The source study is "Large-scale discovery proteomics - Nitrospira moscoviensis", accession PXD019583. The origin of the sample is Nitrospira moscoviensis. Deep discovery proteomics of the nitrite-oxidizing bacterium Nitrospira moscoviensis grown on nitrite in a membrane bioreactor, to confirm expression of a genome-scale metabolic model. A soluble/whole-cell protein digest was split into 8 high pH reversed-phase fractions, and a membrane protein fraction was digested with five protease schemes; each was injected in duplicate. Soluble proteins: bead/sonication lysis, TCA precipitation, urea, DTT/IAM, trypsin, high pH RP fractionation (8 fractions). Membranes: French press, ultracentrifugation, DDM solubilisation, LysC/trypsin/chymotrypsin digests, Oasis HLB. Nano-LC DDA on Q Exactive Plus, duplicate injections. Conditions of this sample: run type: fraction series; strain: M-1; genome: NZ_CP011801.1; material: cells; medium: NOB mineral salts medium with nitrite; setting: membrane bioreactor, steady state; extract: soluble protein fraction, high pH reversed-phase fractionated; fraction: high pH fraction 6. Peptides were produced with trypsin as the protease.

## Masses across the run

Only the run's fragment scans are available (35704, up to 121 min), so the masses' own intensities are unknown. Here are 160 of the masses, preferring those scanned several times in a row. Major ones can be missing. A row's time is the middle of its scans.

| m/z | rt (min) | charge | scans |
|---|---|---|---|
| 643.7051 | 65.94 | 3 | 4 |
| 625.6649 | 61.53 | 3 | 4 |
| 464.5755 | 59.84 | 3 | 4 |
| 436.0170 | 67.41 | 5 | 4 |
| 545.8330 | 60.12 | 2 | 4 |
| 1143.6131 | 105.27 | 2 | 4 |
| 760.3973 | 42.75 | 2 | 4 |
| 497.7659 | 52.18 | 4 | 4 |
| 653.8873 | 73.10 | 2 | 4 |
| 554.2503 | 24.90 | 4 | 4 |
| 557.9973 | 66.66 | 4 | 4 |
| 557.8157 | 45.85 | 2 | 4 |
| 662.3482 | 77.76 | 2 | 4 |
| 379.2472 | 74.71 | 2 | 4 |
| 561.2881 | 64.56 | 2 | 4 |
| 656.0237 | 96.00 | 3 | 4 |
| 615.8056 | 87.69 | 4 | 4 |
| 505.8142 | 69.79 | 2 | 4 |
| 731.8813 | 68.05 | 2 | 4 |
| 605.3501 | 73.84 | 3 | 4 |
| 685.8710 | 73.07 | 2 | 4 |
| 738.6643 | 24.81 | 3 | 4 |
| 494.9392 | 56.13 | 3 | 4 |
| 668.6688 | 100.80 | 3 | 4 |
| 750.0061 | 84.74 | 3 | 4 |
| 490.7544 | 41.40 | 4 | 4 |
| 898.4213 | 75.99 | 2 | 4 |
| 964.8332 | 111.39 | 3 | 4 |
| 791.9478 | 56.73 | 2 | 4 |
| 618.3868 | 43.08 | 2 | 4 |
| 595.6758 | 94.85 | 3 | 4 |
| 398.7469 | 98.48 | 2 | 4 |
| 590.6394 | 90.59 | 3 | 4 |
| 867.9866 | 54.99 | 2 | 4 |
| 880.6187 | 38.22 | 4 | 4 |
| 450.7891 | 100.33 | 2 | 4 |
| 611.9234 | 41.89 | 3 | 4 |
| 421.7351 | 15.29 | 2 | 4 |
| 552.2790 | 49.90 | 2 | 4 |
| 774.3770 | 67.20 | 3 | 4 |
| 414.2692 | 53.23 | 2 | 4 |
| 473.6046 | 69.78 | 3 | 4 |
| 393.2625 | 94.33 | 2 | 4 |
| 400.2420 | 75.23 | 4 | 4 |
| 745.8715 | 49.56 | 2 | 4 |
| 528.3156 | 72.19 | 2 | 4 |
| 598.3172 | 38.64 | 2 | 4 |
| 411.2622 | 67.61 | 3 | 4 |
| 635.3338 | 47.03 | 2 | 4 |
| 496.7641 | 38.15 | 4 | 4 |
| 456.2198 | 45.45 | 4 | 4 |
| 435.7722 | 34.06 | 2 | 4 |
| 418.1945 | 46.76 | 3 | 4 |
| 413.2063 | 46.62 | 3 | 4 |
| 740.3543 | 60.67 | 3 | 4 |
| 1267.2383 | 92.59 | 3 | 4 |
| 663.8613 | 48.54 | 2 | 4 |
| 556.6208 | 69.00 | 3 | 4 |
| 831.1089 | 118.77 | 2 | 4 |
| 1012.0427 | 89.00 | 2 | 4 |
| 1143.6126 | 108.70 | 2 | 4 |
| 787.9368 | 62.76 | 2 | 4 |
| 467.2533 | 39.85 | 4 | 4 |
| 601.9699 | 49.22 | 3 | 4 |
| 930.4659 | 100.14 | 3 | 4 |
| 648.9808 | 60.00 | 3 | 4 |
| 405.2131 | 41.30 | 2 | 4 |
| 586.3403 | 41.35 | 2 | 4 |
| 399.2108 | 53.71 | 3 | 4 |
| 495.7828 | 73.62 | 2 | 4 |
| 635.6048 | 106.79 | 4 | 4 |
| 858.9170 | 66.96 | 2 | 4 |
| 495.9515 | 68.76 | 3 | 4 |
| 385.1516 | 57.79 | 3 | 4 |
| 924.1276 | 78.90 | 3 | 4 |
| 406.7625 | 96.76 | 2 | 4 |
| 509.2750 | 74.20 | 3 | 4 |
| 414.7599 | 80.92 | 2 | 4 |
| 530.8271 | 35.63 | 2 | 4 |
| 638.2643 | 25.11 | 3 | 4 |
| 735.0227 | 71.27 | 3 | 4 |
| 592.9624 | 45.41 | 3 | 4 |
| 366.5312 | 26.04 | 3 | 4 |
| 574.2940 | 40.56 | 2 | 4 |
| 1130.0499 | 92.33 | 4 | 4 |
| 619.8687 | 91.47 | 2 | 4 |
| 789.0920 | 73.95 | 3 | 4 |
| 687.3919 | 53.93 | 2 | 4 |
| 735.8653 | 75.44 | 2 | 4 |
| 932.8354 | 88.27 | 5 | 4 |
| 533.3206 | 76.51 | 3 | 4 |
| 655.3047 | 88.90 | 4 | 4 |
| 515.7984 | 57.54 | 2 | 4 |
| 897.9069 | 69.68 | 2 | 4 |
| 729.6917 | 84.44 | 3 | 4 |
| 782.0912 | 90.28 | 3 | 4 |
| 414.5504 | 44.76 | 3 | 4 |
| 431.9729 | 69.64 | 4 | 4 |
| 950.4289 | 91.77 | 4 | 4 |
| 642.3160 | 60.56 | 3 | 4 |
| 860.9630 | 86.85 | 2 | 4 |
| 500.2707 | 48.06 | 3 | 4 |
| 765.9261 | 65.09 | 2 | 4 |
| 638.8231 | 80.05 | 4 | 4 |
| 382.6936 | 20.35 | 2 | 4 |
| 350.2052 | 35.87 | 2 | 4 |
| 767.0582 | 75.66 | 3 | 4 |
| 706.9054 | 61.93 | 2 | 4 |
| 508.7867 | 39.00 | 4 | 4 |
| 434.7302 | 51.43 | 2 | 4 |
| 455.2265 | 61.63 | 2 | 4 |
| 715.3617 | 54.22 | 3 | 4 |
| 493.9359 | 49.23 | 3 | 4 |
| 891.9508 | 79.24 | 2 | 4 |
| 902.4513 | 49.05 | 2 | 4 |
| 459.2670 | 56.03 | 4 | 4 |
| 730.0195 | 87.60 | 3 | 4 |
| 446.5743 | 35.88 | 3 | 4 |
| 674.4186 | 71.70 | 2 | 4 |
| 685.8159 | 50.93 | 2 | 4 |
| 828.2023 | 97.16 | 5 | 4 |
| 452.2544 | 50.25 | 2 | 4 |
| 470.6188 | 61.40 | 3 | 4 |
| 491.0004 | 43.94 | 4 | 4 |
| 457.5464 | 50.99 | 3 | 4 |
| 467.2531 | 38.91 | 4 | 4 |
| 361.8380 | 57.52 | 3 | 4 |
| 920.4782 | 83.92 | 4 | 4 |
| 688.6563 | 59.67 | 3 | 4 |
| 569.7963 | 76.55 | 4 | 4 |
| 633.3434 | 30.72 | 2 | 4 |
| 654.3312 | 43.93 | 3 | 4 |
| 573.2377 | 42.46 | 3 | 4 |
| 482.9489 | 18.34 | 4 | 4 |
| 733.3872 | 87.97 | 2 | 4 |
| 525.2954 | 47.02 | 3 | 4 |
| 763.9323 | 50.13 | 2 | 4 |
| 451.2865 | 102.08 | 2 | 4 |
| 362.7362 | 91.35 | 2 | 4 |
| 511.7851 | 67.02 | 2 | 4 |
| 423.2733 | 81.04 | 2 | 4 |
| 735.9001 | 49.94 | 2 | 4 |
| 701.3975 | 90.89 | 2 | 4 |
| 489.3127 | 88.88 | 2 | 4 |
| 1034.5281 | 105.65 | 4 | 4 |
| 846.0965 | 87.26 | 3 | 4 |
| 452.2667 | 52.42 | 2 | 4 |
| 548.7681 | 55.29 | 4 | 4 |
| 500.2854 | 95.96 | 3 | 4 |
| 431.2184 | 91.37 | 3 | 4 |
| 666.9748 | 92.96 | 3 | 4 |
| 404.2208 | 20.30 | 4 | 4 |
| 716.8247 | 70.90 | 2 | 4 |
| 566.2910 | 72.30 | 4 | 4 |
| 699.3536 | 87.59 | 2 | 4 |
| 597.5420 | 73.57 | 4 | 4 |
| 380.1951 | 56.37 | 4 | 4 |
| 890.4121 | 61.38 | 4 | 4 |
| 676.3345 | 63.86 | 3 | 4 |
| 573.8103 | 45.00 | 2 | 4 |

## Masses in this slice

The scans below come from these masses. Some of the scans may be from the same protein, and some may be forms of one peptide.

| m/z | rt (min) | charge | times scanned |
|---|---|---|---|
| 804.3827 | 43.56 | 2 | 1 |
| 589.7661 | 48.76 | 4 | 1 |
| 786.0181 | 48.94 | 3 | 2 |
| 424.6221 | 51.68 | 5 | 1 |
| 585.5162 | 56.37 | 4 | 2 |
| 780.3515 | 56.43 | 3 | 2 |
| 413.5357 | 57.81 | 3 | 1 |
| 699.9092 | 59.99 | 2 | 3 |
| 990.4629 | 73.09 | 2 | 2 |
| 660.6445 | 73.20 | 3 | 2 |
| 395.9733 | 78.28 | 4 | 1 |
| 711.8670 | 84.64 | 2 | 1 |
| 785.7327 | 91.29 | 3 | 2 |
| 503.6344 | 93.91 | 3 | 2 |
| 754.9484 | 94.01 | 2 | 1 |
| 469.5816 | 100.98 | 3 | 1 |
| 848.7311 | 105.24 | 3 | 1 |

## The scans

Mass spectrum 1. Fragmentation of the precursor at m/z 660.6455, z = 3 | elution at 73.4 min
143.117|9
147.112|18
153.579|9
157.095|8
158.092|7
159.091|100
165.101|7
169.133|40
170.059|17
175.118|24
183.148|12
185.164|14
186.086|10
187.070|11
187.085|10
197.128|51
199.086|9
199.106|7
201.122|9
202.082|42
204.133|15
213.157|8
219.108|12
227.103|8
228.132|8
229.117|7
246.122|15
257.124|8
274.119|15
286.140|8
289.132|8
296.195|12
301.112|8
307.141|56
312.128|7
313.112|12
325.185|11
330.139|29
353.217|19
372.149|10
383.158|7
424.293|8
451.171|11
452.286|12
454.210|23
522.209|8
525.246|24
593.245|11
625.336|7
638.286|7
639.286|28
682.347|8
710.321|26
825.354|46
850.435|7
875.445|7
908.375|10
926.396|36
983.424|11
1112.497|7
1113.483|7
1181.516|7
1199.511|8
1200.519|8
Best match: SNQPVVGVSWTDANAFC[+57.0215]K (confidence 0.99)
Ion assignments: 147.11 -> y1, 157.10 -> int(VG), 158.09 -> int(AN-CO), 159.09 -> W immonium, 169.13 -> int(PV-CO), 186.09 -> int(AN), 187.07 -> int(DA), 197.13 -> int(PV), 202.08 -> b2, 246.12 -> int(SW-CO), 257.12 -> int(ANA), 274.12 -> int(SW), 289.13 -> y2-H2O, 296.20 -> int(PVV), 301.11 -> int(DAN), 307.14 -> y2, 312.13 -> b3-H2O, 313.11 -> b3-NH3, 325.19 -> int(QPV), 330.14 -> b3, 353.22 -> int(PVVG), 372.15 -> int(DANA), 452.29 -> int(PVVGV), 454.21 -> y3, 525.25 -> y4, 625.34 -> b6, 639.29 -> y5, 682.35 -> b7, 710.32 -> y6, 825.35 -> y7, 850.44 -> b9-H2O, 908.38 -> y8-H2O, 926.40 -> y8, 1181.52 -> y10-H2O, 1199.51 -> y10, 1200.52 -> y10 M+1

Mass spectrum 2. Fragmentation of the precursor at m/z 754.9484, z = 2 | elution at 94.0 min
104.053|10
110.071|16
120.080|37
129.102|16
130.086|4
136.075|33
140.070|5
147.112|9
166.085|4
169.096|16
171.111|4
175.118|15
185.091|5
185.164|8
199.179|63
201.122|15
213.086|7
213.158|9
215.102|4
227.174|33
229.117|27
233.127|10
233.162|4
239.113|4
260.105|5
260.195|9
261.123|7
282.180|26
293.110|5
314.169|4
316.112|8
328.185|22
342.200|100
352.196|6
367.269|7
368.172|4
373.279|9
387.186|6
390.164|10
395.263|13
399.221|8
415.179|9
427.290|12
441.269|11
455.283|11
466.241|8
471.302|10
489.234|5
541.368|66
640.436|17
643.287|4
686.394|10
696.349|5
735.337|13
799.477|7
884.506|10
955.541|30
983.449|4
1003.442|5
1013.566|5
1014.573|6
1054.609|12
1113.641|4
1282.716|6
Best match: IIDLVAEDVPALLK (confidence 0.99)
Ion assignments: 129.10 -> y1-H2O, 130.09 -> y1-NH3, 147.11 -> y1, 169.10 -> int(PA), 171.11 -> int(VA), 185.16 -> int(LV-CO), 199.18 -> a2, 201.12 -> int(ID-CO), 213.16 -> int(LV), 215.10 -> int(DV), 227.17 -> b2, 229.12 -> int(ID), 260.20 -> y2, 282.18 -> int(PAL), 316.11 -> int(AED), 328.19 -> int(DLV), 342.20 -> b3, 373.28 -> y3, 395.26 -> int(PALL), 399.22 -> int(DLVA), 415.18 -> int(VAED), 427.29 -> y4-NH3, 441.27 -> int(IDLV), 455.28 -> b4, 541.37 -> y5, 640.44 -> y6, 884.51 -> y8, 955.54 -> y9, 1054.61 -> y10, 1282.72 -> y12
Likely interfering peptide: THLFYEETLFFTPGDSGFR [z=3] - 175.12 -> y1, 239.11 -> b2, 352.20 -> b3, 466.24 -> y4, 735.34 -> y7, 983.45 -> y9

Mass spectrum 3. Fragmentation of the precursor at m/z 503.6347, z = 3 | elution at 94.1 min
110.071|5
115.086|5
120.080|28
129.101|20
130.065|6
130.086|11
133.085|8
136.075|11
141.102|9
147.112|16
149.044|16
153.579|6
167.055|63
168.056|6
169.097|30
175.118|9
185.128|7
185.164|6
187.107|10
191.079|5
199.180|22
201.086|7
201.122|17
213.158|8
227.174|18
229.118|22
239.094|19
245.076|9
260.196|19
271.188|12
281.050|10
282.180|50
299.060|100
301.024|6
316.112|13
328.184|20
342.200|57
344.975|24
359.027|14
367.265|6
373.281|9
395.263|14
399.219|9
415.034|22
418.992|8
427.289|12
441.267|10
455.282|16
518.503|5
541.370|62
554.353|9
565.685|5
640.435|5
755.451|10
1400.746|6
Same neutral mass as scan 2, at another charge and at about the same time. The peaks in common include scan 2's b2, b3, b4, y1, y2, y3, y5 and y6.
Best match: IIDLVAEDVPALLK (confidence 0.99)
Ion assignments: 129.10 -> y1-H2O, 130.09 -> y1-NH3, 147.11 -> y1, 199.18 -> a2, 227.17 -> b2, 260.20 -> y2, 271.19 -> y5++, 282.18 -> int(PAL), 316.11 -> int(AED), 328.18 -> int(DLV), 342.20 -> b3, 373.28 -> y3, 395.26 -> int(PALL), 399.22 -> int(DLVA), 427.29 -> y4-NH3, 441.27 -> int(IDLV), 455.28 -> b4, 541.37 -> y5, 554.35 -> b5, 640.44 -> y6

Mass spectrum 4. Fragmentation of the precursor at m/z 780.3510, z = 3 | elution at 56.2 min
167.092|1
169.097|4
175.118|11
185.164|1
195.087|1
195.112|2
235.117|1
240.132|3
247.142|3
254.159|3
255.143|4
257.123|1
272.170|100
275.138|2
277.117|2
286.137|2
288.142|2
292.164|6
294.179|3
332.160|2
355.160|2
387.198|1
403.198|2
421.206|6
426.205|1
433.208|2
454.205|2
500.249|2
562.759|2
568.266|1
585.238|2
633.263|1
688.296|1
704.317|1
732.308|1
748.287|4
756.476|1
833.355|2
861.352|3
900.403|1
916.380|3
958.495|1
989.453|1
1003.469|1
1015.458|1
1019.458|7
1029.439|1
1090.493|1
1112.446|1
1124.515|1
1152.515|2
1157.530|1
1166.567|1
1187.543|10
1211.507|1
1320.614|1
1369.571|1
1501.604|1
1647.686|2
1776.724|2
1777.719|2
Best match: YKEFMSATGHPAPAYWDDPR (confidence 0.99)
Ion assignments: 167.09 -> int(GH-CO), 169.10 -> int(PA), 175.12 -> y1, 195.09 -> int(GH), 235.12 -> int(HP), 240.13 -> int(APA), 254.16 -> y2-H2O, 255.14 -> y2-NH3, 272.17 -> y2, 275.14 -> b2-NH3, 277.12 -> int(EF), 292.16 -> b2, 332.16 -> int(PAY), 387.20 -> y3, 403.20 -> b3-H2O, 421.21 -> b3, 500.25 -> int(PAPAY), 568.27 -> b4, 633.26 -> int(PAYWD), 688.30 -> y5, 748.29 -> int(PAYWDD), 833.36 -> y6-H2O, 1015.46 -> b9, 1019.46 -> y8, 1090.49 -> y9, 1124.52 -> a10, 1152.52 -> b10, 1187.54 -> y10, 1320.61 -> b12

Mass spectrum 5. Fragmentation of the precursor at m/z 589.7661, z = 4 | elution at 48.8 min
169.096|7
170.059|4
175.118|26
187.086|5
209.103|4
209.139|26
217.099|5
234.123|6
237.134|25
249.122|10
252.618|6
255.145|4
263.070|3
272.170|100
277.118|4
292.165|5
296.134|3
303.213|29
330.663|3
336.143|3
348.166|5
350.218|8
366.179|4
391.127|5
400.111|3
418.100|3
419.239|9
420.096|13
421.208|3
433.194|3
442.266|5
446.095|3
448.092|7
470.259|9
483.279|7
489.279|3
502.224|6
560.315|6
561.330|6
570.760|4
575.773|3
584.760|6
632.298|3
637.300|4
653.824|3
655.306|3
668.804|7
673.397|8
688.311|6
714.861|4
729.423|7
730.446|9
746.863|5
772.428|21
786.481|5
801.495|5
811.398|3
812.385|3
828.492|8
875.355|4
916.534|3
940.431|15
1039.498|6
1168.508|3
Best match: YKEFM[+15.9949]SATGHPAPAYWDDPR with an M+1 precursor (confidence 0.90)
Ion assignments: 175.12 -> y1, 255.15 -> y2-NH3, 272.17 -> y2, 292.17 -> b2, 296.13 -> int(TGH), 336.14 -> y5-NH3++, 421.21 -> b3, 502.22 -> y4, 584.76 -> b10++, 668.80 -> b12++, 688.31 -> y5, 1168.51 -> b10

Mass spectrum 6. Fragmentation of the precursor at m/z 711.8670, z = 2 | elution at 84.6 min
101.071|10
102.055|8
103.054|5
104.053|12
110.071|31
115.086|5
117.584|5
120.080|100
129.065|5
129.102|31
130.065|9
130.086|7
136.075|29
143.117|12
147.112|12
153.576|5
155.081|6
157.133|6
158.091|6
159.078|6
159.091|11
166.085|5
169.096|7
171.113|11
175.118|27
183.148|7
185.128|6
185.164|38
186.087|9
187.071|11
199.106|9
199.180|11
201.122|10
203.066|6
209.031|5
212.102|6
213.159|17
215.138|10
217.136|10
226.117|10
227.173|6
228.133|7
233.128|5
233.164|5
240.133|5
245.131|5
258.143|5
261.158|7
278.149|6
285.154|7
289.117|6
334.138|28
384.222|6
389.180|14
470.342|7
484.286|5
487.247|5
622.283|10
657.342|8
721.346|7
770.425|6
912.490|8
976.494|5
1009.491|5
Best match: DAFIAALVAM[+15.9949]GAEK (confidence 0.90)
Ion assignments: 102.06 -> E immonium, 104.05 -> M immonium, 120.08 -> F immonium, 129.10 -> y1-H2O, 130.09 -> y1-NH3, 147.11 -> y1, 159.08 -> a2, 187.07 -> b2, 258.14 -> y2-H2O, 334.14 -> b3, 487.25 -> y5-CH4SO, 622.28 -> y6, 721.35 -> y7

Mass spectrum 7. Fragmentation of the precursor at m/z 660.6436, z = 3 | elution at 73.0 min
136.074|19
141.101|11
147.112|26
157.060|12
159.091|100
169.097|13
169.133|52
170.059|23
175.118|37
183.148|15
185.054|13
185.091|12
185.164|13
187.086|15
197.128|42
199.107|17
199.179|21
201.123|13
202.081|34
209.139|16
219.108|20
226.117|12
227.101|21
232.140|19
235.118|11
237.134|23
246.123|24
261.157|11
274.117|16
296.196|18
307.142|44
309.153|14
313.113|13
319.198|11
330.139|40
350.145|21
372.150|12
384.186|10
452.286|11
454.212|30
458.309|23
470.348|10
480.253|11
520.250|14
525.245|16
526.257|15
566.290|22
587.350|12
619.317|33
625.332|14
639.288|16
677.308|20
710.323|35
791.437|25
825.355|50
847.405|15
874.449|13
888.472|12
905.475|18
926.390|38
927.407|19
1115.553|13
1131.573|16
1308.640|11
The same precursor as scan 1 and at about the same time. The peaks in common include that scan's y1, y2, y3, y4, y5, y6, y7 and y8.
Best match: SNQPVVGVSWTDANAFC[+57.0215]K (confidence 0.99)
Ion assignments: 147.11 -> y1, 159.09 -> W immonium, 185.05 -> b2-NH3, 202.08 -> b2, 296.20 -> int(PVV), 307.14 -> y2, 313.11 -> b3-NH3, 330.14 -> b3, 372.15 -> int(DANA), 452.29 -> int(PVVGV), 454.21 -> y3, 525.25 -> y4, 526.26 -> b5, 625.33 -> b6, 639.29 -> y5, 710.32 -> y6, 825.36 -> y7, 926.39 -> y8

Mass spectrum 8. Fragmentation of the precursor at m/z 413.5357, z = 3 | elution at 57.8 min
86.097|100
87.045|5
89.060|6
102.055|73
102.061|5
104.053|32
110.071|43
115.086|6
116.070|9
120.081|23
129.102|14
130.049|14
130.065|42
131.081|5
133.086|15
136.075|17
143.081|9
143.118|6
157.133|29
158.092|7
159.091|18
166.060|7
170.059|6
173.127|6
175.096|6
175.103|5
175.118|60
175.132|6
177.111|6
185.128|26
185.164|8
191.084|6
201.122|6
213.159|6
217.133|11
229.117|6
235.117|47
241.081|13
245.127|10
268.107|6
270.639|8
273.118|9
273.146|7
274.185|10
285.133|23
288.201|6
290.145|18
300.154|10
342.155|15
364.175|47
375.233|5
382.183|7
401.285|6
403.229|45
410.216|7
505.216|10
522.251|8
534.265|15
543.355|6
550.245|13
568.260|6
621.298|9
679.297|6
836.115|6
Best match: FHGYLSMLDR (confidence 0.99)
Ion assignments: 86.10 -> L/I immonium, 104.05 -> M immonium, 110.07 -> H immonium, 120.08 -> F immonium, 136.08 -> Y immonium, 158.09 -> y1-NH3, 173.13 -> int(LS-CO), 175.12 -> y1, 201.12 -> int(LS), 229.12 -> int(LD), 273.12 -> y2-NH3, 285.13 -> b2, 290.15 -> y2, 342.16 -> b3, 403.23 -> y3, 505.22 -> b4, 534.27 -> y4, 621.30 -> y5

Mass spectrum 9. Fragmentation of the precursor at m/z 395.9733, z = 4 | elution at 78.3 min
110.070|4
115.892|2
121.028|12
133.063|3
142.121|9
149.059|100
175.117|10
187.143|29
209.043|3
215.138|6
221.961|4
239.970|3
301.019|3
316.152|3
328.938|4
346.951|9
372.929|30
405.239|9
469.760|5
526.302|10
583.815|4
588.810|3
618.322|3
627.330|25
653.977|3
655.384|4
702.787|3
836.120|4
Best match: ITLSDLEHEVLRR (confidence 0.99)
Ion assignments: 110.07 -> H immonium, 175.12 -> y1, 187.14 -> a2, 215.14 -> b2, 405.24 -> y6++, 469.76 -> y7++, 526.30 -> y8++, 583.82 -> y9++, 618.32 -> y10-H2O++, 627.33 -> y10++, 655.38 -> y5-NH3

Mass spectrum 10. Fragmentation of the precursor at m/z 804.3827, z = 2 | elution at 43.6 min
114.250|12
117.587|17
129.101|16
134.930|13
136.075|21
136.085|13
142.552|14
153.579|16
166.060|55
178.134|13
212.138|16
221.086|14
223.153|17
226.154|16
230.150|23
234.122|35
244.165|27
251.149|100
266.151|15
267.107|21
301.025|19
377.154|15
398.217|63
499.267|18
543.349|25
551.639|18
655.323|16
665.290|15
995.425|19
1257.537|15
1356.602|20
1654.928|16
Best match: IHFTIVC[+57.0215]ASSSC[+57.0215]PK with an M+1 precursor (confidence 0.90)
Ion assignments: 129.10 -> y1-H2O, 223.15 -> a2, 226.15 -> y2-H2O, 244.17 -> y2, 251.15 -> b2, 398.22 -> b3, 499.27 -> b4, 665.29 -> y6, 995.43 -> y9

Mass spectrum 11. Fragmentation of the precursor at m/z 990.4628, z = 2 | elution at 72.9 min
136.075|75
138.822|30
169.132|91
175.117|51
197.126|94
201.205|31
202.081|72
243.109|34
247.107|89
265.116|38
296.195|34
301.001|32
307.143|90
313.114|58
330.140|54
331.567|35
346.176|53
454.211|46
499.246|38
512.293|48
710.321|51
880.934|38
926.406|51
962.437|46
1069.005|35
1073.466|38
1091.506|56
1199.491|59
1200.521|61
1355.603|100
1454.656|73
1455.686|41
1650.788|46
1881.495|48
Same neutral mass as scan 7, at another charge and at about the same time. Shared peaks include that scan's b2, b3, y2, y3, y6 and y8.
Best match: SNQPVVGVSWTDANAFC[+57.0215]K (confidence 0.99)
Ion assignments: 202.08 -> b2, 296.20 -> int(PVV), 307.14 -> y2, 313.11 -> b3-NH3, 330.14 -> b3, 454.21 -> y3, 710.32 -> y6, 880.93 -> y16-H2O++, 926.41 -> y8, 1355.60 -> y12, 1454.66 -> y13, 1455.69 -> b14, 1650.79 -> y15

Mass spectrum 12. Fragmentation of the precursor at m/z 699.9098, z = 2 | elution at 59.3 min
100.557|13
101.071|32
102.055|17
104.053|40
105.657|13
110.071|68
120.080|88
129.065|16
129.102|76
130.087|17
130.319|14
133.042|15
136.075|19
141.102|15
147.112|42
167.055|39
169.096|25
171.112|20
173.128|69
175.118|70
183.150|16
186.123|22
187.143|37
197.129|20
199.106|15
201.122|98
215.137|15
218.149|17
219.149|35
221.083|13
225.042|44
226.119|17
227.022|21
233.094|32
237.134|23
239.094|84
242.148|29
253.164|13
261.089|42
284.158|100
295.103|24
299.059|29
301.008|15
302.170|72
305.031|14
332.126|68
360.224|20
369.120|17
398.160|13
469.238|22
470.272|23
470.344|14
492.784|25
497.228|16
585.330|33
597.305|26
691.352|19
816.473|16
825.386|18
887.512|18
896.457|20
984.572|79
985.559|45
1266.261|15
Best match: TVTLPAGPVTLTTK (confidence 0.90)
Ion assignments: 129.10 -> y1-H2O, 130.09 -> y1-NH3, 147.11 -> y1, 173.13 -> a2, 201.12 -> b2, 284.16 -> b3-H2O, 302.17 -> b3, 492.78 -> y10++, 816.47 -> y8, 887.51 -> y9, 984.57 -> y10

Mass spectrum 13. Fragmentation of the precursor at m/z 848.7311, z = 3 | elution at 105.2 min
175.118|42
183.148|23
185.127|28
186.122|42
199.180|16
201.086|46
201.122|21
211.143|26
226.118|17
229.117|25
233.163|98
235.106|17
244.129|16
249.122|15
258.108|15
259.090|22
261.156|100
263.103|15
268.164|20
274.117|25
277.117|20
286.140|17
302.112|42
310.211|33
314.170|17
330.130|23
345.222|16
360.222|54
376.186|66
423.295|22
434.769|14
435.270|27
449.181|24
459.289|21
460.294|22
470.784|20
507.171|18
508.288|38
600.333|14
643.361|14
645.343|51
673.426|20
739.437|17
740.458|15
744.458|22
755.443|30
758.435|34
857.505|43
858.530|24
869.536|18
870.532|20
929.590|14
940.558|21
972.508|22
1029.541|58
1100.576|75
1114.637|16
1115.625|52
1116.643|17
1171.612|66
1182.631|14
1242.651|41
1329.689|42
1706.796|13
Best match: IFDWFEDDFSAAAGDVLHYVAR (confidence 0.99)
Ion assignments: 175.12 -> y1, 233.16 -> a2, 235.11 -> int(FS), 249.12 -> int(FE-CO), 261.16 -> b2, 263.10 -> int(FD), 274.12 -> int(DW-CO), 277.12 -> int(FE), 302.11 -> int(DW), 345.22 -> y3, 376.19 -> b3, 449.18 -> int(FDW), 507.17 -> int(FEDD), 508.29 -> y4, 645.34 -> y5, 758.44 -> y6, 857.51 -> y7, 972.51 -> y8, 1029.54 -> y9, 1100.58 -> y10, 1171.61 -> y11, 1242.65 -> y12, 1329.69 -> y13, 1706.80 -> y16
Likely interfering peptide: M[+15.9949]GKPLVIIAEEVEGEALATLVVNK [z=3] - 360.22 -> y3, 459.29 -> y4, 744.46 -> y7, 755.44 -> b7, 1114.64 -> y11

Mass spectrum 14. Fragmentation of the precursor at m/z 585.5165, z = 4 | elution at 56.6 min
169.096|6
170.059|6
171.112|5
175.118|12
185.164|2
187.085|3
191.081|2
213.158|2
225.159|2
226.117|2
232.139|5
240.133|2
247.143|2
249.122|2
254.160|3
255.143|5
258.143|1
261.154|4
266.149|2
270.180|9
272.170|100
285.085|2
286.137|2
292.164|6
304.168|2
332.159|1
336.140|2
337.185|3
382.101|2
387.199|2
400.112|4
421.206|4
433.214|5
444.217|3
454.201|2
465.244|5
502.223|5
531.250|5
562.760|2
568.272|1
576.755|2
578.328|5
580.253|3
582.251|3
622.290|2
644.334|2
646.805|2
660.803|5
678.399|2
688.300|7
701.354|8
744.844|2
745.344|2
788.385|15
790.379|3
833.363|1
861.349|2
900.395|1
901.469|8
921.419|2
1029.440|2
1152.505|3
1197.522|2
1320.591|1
Same neutral mass as scan 4, at another charge and at about the same time. The peaks in common include that scan's b3, b4, b10, b12, y1, y2, y3 and y5.
Best match: YKEFMSATGHPAPAYWDDPR (confidence 0.99)
Ion assignments: 169.10 -> int(PA), 175.12 -> y1, 240.13 -> int(APA), 254.16 -> y2-H2O, 255.14 -> y2-NH3, 258.14 -> int(KE), 266.15 -> int(PAP), 272.17 -> y2, 292.16 -> b2, 332.16 -> int(PAY), 336.14 -> y5-NH3++, 337.19 -> int(PAPA), 387.20 -> y3, 421.21 -> b3, 502.22 -> y4, 568.27 -> b4, 576.76 -> b10++, 660.80 -> b12++, 688.30 -> y5, 744.84 -> b14++, 745.34 -> b14++ M+1, 1152.51 -> b10, 1320.59 -> b12
Likely interfering peptide: RFEM[+15.9949]YNDTVLGFNK [z=3] - 261.15 -> y2, 433.21 -> b3, 465.24 -> y4, 578.33 -> y5, 580.25 -> b4

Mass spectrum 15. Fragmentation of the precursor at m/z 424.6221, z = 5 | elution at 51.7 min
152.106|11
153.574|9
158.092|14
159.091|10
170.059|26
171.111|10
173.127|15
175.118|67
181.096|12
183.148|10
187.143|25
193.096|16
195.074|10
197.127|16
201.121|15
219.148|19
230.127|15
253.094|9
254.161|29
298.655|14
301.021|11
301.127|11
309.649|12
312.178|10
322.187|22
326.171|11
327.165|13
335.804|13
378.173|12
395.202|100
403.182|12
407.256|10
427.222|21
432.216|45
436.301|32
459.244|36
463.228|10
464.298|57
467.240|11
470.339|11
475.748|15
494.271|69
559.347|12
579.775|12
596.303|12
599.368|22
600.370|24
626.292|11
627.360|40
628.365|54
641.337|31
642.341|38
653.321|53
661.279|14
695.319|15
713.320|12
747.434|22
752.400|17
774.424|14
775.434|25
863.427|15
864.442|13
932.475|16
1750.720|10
Best match: unidentified
A peptide near this m/z would explain some peaks: RPPLYFVGYR [z=3] - 175.12 -> y1, 254.16 -> b2, 395.20 -> y3, 464.30 -> b4, 494.27 -> y4, 627.36 -> b5, 641.34 -> y5, 774.42 -> b6

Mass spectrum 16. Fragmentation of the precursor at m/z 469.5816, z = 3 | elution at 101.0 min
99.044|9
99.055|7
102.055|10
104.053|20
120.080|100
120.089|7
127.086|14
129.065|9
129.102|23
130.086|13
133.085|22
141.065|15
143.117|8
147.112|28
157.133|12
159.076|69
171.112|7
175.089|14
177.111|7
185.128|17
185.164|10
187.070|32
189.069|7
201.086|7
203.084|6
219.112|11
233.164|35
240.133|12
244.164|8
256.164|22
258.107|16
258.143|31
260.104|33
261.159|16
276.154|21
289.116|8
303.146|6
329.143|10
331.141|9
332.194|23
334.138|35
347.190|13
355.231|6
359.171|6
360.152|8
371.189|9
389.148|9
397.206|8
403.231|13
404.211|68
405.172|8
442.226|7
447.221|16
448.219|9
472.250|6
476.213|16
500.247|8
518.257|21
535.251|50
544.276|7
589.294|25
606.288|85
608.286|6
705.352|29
Compared with scan 6, the neutral mass is about 16.00 Da lighter. Recurring here: scan 6's b2, b3 and y1. Shifted by that mass: scan 6's y6 to 606.29, y7 to 705.35.
Best match: DAFIAALVAMGAEK (confidence 0.99)
Ion assignments: 102.06 -> E immonium, 104.05 -> M immonium, 120.08 -> F immonium, 129.07 -> int(GA), 129.10 -> y1-H2O, 130.09 -> y1-NH3, 143.12 -> int(VA-CO), 147.11 -> y1, 157.13 -> int(IA-CO), 159.08 -> a2, 171.11 -> int(VA), 175.09 -> int(AM-CO), 185.13 -> int(IA), 187.07 -> b2, 189.07 -> int(MG), 201.09 -> int(AE), 203.08 -> int(AM), 219.11 -> int(AF), 233.16 -> int(FI-CO), 256.16 -> int(IAA), 258.11 -> int(GAE), 258.14 -> y2-H2O, 260.10 -> int(AMG), 261.16 -> int(FI), 276.15 -> y2, 331.14 -> int(AMGA), 332.19 -> int(AFI), 334.14 -> b3, 347.19 -> y3, 355.23 -> int(AALV), 359.17 -> int(VAMG), 389.15 -> int(MGAE), 403.23 -> int(AFIA), 404.21 -> y4, 447.22 -> b4, 472.25 -> y10-NH3++, 500.25 -> b5-H2O, 518.26 -> b5, 535.25 -> y5, 589.29 -> b6, 606.29 -> y6, 705.35 -> y7

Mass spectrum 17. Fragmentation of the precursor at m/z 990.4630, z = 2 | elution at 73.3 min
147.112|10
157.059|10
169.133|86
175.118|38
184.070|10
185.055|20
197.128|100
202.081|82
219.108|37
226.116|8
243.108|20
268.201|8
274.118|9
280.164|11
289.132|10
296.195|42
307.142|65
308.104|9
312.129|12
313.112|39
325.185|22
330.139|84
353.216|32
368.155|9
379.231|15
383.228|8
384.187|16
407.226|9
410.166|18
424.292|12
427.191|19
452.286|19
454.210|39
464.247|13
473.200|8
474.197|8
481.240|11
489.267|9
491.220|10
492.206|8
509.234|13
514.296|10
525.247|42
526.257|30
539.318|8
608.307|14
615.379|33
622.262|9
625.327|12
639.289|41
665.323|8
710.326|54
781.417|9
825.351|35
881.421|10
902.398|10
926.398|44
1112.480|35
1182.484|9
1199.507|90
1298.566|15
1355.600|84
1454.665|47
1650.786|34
Same precursor as scan 11 and at about the same time. Recurring here: that scan's b3, y2, y3, y6, y8, y12, y13 and y15.
Best match: SNQPVVGVSWTDANAFC[+57.0215]K (confidence 0.99)
Ion assignments: 147.11 -> y1, 169.13 -> int(PV-CO), 184.07 -> b2-H2O, 185.06 -> b2-NH3, 197.13 -> int(PV), 202.08 -> b2, 226.12 -> int(QP), 243.11 -> int(NQ), 274.12 -> int(SW), 289.13 -> y2-H2O, 296.20 -> int(PVV), 307.14 -> y2, 308.10 -> int(FC[+57.0215]), 312.13 -> b3-H2O, 313.11 -> b3-NH3, 325.19 -> int(QPV), 330.14 -> b3, 353.22 -> int(PVVG), 410.17 -> b4-NH3, 427.19 -> b4, 452.29 -> int(PVVGV), 454.21 -> y3, 474.20 -> int(WTDA), 509.23 -> b5-NH3, 525.25 -> y4, 526.26 -> b5, 539.32 -> int(PVVGVS), 608.31 -> b6-NH3, 622.26 -> y5-NH3, 625.33 -> b6, 639.29 -> y5, 665.32 -> b7-NH3, 710.33 -> y6, 781.42 -> b8, 825.35 -> y7, 881.42 -> y16-NH3++, 926.40 -> y8, 1112.48 -> y9, 1182.48 -> y10-NH3, 1199.51 -> y10, 1298.57 -> y11, 1355.60 -> y12, 1454.67 -> y13, 1650.79 -> y15

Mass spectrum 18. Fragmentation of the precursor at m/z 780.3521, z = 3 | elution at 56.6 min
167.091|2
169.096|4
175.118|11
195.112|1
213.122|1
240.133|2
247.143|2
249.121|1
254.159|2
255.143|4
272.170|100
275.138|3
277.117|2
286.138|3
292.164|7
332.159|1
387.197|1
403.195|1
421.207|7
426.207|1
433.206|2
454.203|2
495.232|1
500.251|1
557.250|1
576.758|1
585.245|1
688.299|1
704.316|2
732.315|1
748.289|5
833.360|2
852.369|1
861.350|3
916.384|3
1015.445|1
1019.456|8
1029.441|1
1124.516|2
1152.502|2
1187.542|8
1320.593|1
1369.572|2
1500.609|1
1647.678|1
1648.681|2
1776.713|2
Same neutral mass as scan 14, in a different charge state and at about the same time. The peaks in common include scan 14's b3, b10, b10++, b12, y1, y2, y3 and y5.
Best match: YKEFMSATGHPAPAYWDDPR (confidence 0.90)
Ion assignments: 169.10 -> int(PA), 175.12 -> y1, 240.13 -> int(APA), 249.12 -> int(EF-CO), 254.16 -> y2-H2O, 255.14 -> y2-NH3, 272.17 -> y2, 275.14 -> b2-NH3, 277.12 -> int(EF), 292.16 -> b2, 332.16 -> int(PAY), 387.20 -> y3, 403.20 -> b3-H2O, 421.21 -> b3, 500.25 -> int(PAPAY), 576.76 -> b10++, 688.30 -> y5, 748.29 -> int(PAYWDD), 833.36 -> y6-H2O, 1015.45 -> b9, 1019.46 -> y8, 1124.52 -> a10, 1152.50 -> b10, 1187.54 -> y10, 1320.59 -> b12

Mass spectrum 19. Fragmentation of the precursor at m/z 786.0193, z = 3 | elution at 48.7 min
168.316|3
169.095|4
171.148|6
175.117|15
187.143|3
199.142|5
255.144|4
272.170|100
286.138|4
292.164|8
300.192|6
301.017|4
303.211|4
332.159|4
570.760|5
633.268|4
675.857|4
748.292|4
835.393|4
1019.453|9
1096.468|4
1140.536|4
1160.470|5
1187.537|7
Best match: YKEFM[+15.9949]SATGHPAPAYWDDPR with an M+1 precursor (confidence 0.90)
Ion assignments: 169.10 -> int(PA), 175.12 -> y1, 255.14 -> y2-NH3, 272.17 -> y2, 292.16 -> b2, 332.16 -> int(PAY), 633.27 -> int(PAYWD), 748.29 -> int(PAYWDD), 1019.45 -> y8, 1187.54 -> y10

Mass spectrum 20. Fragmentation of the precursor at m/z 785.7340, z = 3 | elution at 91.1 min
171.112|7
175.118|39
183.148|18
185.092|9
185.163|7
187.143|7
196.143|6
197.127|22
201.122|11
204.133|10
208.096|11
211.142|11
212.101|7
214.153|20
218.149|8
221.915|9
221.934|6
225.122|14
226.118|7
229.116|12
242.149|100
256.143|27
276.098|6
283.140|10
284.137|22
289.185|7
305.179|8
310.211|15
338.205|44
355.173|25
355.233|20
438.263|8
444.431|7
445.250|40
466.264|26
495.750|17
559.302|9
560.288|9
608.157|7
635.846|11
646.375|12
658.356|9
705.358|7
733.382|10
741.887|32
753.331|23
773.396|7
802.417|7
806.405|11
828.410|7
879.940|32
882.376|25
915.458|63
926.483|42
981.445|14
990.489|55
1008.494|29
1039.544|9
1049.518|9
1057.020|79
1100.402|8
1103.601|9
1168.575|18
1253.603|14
Best match: LQPWAFEPDRLEAQLDQAAR with an M+1 precursor (confidence 0.99)
Ion assignments: 175.12 -> y1, 201.12 -> int(LD-CO), 214.15 -> a2, 225.12 -> b2-NH3, 226.12 -> int(QP), 229.12 -> int(LD), 242.15 -> b2, 256.14 -> int(PW-CO), 284.14 -> int(PW), 355.17 -> int(PWA), 445.25 -> y4, 635.85 -> y11++, 741.89 -> y13++, 806.41 -> y14++, 879.94 -> y15++, 915.46 -> y16++, 1008.49 -> y17++, 1057.02 -> y18++

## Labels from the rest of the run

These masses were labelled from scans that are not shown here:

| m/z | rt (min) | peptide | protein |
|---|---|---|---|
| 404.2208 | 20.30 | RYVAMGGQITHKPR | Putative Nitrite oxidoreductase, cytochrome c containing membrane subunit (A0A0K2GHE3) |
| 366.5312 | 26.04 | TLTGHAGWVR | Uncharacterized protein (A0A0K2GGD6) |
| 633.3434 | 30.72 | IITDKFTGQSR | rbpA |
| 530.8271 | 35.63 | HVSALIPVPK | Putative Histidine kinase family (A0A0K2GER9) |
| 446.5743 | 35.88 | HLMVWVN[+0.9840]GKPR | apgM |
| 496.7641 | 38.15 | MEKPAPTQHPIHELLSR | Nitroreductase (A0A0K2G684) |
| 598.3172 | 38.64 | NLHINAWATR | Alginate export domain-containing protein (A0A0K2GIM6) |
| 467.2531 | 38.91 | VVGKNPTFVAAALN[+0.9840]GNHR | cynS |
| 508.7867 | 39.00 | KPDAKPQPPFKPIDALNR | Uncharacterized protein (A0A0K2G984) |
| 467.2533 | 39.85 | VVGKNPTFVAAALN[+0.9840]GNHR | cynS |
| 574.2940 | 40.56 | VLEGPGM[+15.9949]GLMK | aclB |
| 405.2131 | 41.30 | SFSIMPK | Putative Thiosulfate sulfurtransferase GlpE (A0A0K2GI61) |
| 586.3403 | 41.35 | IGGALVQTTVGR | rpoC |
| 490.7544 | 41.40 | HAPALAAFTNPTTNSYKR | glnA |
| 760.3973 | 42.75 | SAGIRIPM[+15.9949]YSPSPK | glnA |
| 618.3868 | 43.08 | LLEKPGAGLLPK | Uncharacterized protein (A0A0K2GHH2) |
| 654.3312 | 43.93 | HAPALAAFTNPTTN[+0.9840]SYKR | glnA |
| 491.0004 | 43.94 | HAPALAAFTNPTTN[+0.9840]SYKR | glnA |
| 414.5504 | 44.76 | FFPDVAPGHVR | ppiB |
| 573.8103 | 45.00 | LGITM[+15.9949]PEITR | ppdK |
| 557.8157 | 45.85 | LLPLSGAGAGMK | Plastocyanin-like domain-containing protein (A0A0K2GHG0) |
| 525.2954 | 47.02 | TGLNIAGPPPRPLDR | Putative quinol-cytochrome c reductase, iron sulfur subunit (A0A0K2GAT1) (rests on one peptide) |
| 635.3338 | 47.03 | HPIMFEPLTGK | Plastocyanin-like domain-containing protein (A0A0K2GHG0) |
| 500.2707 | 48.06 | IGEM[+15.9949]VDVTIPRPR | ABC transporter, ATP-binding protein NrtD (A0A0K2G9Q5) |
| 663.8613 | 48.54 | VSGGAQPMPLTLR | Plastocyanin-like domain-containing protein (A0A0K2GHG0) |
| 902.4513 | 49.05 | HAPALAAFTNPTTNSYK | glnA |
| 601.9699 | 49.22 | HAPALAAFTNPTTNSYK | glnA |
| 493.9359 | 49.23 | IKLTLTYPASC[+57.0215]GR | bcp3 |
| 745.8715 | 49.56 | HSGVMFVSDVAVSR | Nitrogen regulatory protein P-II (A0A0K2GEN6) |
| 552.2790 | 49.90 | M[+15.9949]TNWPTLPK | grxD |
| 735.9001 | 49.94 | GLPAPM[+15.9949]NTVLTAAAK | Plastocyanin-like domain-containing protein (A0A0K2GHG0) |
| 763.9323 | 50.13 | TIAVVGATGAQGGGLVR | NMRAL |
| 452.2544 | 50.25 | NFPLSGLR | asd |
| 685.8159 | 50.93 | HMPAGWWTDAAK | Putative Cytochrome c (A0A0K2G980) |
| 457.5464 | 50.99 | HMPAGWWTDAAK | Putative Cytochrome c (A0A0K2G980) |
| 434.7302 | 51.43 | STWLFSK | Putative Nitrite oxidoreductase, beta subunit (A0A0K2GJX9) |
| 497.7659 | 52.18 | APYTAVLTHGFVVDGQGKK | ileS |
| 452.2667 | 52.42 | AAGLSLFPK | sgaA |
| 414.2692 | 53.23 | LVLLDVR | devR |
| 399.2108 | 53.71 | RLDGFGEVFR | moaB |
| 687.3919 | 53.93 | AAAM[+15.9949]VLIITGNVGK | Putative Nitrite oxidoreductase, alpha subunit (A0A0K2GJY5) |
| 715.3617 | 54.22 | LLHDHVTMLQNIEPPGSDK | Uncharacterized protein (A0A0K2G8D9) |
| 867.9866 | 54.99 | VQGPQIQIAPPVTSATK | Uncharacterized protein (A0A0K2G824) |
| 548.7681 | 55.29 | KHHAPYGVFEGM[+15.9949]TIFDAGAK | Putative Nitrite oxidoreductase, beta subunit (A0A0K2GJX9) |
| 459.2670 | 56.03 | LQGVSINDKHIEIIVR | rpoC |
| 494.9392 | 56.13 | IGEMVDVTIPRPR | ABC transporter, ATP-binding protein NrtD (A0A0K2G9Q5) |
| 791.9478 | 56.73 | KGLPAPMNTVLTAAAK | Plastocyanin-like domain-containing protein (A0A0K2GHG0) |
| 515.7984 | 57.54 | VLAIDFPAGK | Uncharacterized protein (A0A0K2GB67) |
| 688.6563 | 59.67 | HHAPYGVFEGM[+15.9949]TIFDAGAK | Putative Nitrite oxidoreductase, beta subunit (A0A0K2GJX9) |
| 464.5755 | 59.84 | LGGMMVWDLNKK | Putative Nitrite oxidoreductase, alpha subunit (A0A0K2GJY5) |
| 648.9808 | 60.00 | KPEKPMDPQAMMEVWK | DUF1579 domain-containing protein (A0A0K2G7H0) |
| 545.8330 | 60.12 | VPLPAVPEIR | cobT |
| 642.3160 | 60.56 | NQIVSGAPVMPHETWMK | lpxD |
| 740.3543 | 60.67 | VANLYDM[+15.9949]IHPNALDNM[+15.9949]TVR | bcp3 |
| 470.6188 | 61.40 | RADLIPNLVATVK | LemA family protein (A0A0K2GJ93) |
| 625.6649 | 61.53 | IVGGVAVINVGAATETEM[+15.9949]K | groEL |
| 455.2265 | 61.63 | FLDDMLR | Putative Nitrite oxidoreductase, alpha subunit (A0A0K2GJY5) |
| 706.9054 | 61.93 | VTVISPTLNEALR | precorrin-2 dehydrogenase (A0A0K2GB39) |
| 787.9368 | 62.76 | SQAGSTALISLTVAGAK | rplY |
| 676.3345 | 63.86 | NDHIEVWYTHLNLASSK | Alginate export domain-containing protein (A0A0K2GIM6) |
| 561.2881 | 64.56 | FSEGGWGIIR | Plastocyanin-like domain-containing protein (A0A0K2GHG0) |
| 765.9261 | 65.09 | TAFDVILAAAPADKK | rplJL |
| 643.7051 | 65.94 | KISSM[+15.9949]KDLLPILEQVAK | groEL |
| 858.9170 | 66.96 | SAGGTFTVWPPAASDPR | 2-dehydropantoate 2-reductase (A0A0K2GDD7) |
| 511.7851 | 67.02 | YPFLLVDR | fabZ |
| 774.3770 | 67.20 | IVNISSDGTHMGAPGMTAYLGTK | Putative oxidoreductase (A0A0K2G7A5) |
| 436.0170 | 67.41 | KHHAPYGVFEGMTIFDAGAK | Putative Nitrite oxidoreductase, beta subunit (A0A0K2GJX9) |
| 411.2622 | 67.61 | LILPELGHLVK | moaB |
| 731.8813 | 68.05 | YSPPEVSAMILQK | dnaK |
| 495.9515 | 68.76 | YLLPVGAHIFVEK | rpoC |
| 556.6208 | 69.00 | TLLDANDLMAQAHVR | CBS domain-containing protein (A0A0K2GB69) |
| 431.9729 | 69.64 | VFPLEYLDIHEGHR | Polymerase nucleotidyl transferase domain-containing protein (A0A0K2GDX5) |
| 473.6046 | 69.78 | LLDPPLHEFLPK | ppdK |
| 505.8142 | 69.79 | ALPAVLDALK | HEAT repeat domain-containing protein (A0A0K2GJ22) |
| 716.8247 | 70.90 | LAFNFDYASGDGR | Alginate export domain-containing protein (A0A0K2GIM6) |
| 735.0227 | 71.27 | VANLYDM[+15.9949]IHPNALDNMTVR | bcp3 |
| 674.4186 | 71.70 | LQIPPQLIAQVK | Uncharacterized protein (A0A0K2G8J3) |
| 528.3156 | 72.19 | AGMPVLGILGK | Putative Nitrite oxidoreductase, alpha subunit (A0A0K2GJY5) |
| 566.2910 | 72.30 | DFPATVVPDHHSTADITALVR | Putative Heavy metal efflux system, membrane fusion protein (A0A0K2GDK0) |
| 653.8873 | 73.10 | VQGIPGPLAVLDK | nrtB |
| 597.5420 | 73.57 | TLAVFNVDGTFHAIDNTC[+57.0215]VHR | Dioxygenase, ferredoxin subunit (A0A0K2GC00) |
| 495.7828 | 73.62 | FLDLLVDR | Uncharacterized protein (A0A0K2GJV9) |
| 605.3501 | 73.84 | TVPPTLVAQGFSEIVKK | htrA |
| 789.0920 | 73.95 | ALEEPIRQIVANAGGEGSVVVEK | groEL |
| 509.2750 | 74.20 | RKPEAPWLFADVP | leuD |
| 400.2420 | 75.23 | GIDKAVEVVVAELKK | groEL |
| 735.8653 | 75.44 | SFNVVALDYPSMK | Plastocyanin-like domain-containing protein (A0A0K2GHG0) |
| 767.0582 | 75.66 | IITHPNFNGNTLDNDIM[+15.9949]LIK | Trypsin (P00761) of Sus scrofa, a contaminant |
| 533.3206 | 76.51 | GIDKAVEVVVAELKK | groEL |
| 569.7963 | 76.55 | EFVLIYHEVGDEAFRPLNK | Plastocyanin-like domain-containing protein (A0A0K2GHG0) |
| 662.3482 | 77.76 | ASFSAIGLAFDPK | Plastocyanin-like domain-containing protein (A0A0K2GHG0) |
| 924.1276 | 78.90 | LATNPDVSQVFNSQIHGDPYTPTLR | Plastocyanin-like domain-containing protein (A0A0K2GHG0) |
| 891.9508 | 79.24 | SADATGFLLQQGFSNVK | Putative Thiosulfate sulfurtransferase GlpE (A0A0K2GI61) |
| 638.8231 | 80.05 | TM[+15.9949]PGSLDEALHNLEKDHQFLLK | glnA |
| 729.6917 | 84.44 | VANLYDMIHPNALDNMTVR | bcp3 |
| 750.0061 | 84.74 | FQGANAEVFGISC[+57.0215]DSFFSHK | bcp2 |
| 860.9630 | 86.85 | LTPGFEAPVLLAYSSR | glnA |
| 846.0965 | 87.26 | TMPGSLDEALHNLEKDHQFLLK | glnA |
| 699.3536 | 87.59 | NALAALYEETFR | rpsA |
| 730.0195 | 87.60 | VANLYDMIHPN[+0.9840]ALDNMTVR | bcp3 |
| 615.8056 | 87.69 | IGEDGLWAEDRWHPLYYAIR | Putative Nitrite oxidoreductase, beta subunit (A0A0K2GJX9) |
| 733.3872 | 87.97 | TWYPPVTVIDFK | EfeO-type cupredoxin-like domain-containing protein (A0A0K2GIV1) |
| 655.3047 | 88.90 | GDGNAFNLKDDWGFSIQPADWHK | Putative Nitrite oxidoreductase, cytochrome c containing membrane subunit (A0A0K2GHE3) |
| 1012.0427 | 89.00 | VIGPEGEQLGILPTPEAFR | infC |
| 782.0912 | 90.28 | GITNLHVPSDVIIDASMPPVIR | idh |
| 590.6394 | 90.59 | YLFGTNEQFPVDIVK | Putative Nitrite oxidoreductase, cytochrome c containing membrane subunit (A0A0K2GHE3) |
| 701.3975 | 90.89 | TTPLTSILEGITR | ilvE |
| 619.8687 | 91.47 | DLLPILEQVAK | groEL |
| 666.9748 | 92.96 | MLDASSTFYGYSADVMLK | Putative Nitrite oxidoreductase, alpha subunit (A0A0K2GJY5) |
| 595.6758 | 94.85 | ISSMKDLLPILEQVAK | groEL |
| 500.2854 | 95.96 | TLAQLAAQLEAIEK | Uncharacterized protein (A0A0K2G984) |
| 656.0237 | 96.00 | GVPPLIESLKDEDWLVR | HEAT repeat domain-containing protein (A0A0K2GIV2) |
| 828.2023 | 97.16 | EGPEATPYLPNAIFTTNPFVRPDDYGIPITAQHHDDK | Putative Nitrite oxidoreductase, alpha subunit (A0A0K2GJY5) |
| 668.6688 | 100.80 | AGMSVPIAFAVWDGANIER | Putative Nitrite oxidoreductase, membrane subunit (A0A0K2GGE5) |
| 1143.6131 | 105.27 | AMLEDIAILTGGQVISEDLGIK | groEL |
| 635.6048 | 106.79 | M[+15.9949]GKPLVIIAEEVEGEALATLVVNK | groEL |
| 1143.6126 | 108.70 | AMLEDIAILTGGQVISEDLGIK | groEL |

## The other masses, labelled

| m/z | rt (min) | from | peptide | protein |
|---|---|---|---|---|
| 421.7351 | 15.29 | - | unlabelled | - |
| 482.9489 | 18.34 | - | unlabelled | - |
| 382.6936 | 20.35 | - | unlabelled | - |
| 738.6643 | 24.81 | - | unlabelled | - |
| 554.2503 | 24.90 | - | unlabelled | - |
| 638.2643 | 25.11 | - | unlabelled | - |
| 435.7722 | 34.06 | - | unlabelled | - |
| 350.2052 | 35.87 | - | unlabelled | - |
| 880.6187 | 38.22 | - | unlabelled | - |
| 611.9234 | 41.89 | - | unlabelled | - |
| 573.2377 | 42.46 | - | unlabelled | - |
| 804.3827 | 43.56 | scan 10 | IHFTIVC[+57.0215]ASSSC[+57.0215]PK with an M+1 precursor | DUF547 domain-containing protein (A0A0K2G905) |
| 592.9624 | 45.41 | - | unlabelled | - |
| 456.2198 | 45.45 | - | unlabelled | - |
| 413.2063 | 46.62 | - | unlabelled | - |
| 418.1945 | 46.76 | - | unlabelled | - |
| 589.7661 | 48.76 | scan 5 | YKEFM[+15.9949]SATGHPAPAYWDDPR with an M+1 precursor | Sulfatase-modifying factor enzyme-like domain-containing protein (A0A0K2G7I8) |
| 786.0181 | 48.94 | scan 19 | YKEFM[+15.9949]SATGHPAPAYWDDPR with an M+1 precursor | Sulfatase-modifying factor enzyme-like domain-containing protein (A0A0K2G7I8) |
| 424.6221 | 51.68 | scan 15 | unlabelled | - |
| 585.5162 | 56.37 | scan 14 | YKEFMSATGHPAPAYWDDPR | Sulfatase-modifying factor enzyme-like domain-containing protein (A0A0K2G7I8) |
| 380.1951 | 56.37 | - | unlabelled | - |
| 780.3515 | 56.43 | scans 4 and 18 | YKEFMSATGHPAPAYWDDPR | Sulfatase-modifying factor enzyme-like domain-containing protein (A0A0K2G7I8) |
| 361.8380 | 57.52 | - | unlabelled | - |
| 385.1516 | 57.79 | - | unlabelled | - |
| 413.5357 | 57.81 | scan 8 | FHGYLSMLDR | DUF547 domain-containing protein (A0A0K2G905) |
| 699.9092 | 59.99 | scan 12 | TVTLPAGPVTLTTK | Membrane-bound serine protease (A0A0K2G882) |
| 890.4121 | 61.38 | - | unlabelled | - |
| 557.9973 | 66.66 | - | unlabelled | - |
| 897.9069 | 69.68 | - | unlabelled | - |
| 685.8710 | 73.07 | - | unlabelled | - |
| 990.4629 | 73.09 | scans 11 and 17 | SNQPVVGVSWTDANAFC[+57.0215]K | Sulfatase-modifying factor enzyme-like domain-containing protein (A0A0K2G7I8) |
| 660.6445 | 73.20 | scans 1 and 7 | SNQPVVGVSWTDANAFC[+57.0215]K | Sulfatase-modifying factor enzyme-like domain-containing protein (A0A0K2G7I8) |
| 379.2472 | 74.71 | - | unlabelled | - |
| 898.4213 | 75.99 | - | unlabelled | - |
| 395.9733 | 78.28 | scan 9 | ITLSDLEHEVLRR | DUF547 domain-containing protein (A0A0K2G905) |
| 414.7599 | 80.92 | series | likely a PEG-type polymer or detergent, in a series 44.026 Da apart in neutral mass | - |
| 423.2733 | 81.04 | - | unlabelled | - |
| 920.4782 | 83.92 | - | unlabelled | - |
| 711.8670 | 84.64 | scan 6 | DAFIAALVAM[+15.9949]GAEK | Sulfatase-modifying factor enzyme-like domain-containing protein (A0A0K2G7I8) |
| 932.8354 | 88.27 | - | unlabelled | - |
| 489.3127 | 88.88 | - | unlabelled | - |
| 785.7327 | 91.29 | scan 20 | LQPWAFEPDRLEAQLDQAAR with an M+1 precursor | DUF547 domain-containing protein (A0A0K2G905) |
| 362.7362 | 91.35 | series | likely a PEG-type polymer or detergent, in a series 44.026 Da apart in neutral mass | - |
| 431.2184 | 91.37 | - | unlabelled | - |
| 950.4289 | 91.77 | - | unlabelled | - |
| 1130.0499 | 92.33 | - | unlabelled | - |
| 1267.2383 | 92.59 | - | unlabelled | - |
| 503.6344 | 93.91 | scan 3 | IIDLVAEDVPALLK | Membrane-bound serine protease (A0A0K2G882) |
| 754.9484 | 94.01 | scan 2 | IIDLVAEDVPALLK | Membrane-bound serine protease (A0A0K2G882) |
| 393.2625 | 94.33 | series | likely a PEG-type polymer or detergent, in a series 44.026 Da apart in neutral mass | - |
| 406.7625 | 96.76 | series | likely a PEG-type polymer or detergent, in a series 44.026 Da apart in neutral mass | - |
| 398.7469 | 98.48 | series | likely a PEG-type polymer or detergent, in a series 44.026 Da apart in neutral mass | - |
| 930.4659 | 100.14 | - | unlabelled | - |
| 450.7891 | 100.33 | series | likely a PEG-type polymer or detergent, in a series 44.026 Da apart in neutral mass | - |
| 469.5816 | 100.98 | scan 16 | DAFIAALVAMGAEK | Sulfatase-modifying factor enzyme-like domain-containing protein (A0A0K2G7I8) |
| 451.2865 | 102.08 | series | likely a PEG-type polymer or detergent, in a series 44.026 Da apart in neutral mass | - |
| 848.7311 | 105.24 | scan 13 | IFDWFEDDFSAAAGDVLHYVAR | DUF547 domain-containing protein (A0A0K2G905) |
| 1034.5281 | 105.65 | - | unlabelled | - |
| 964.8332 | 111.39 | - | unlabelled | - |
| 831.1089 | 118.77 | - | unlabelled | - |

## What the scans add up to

- Scans 1, 4, 5, 6, 7, 11, 14, 16, 17, 18 and 19: 3 peptides of Sulfatase-modifying factor enzyme-like domain-containing protein (NITMOv2_0132, A0A0K2G7I8). These scans cover residues 75-94, 98-115 and 273-286 of its 321 residues.
- Scans 2, 3 and 12: 2 peptides of Membrane-bound serine protease (NITMOv2_0376, A0A0K2G882). These scans cover residues 197-210 and 216-229 of its 446 residues.
- Scans 8, 9, 10, 13 and 20: 5 peptides of DUF547 domain-containing protein (NITMOv2_1014, A0A0K2G905). These scans cover residues 81-90, 146-158, 165-198 and 221-242 of its 283 residues.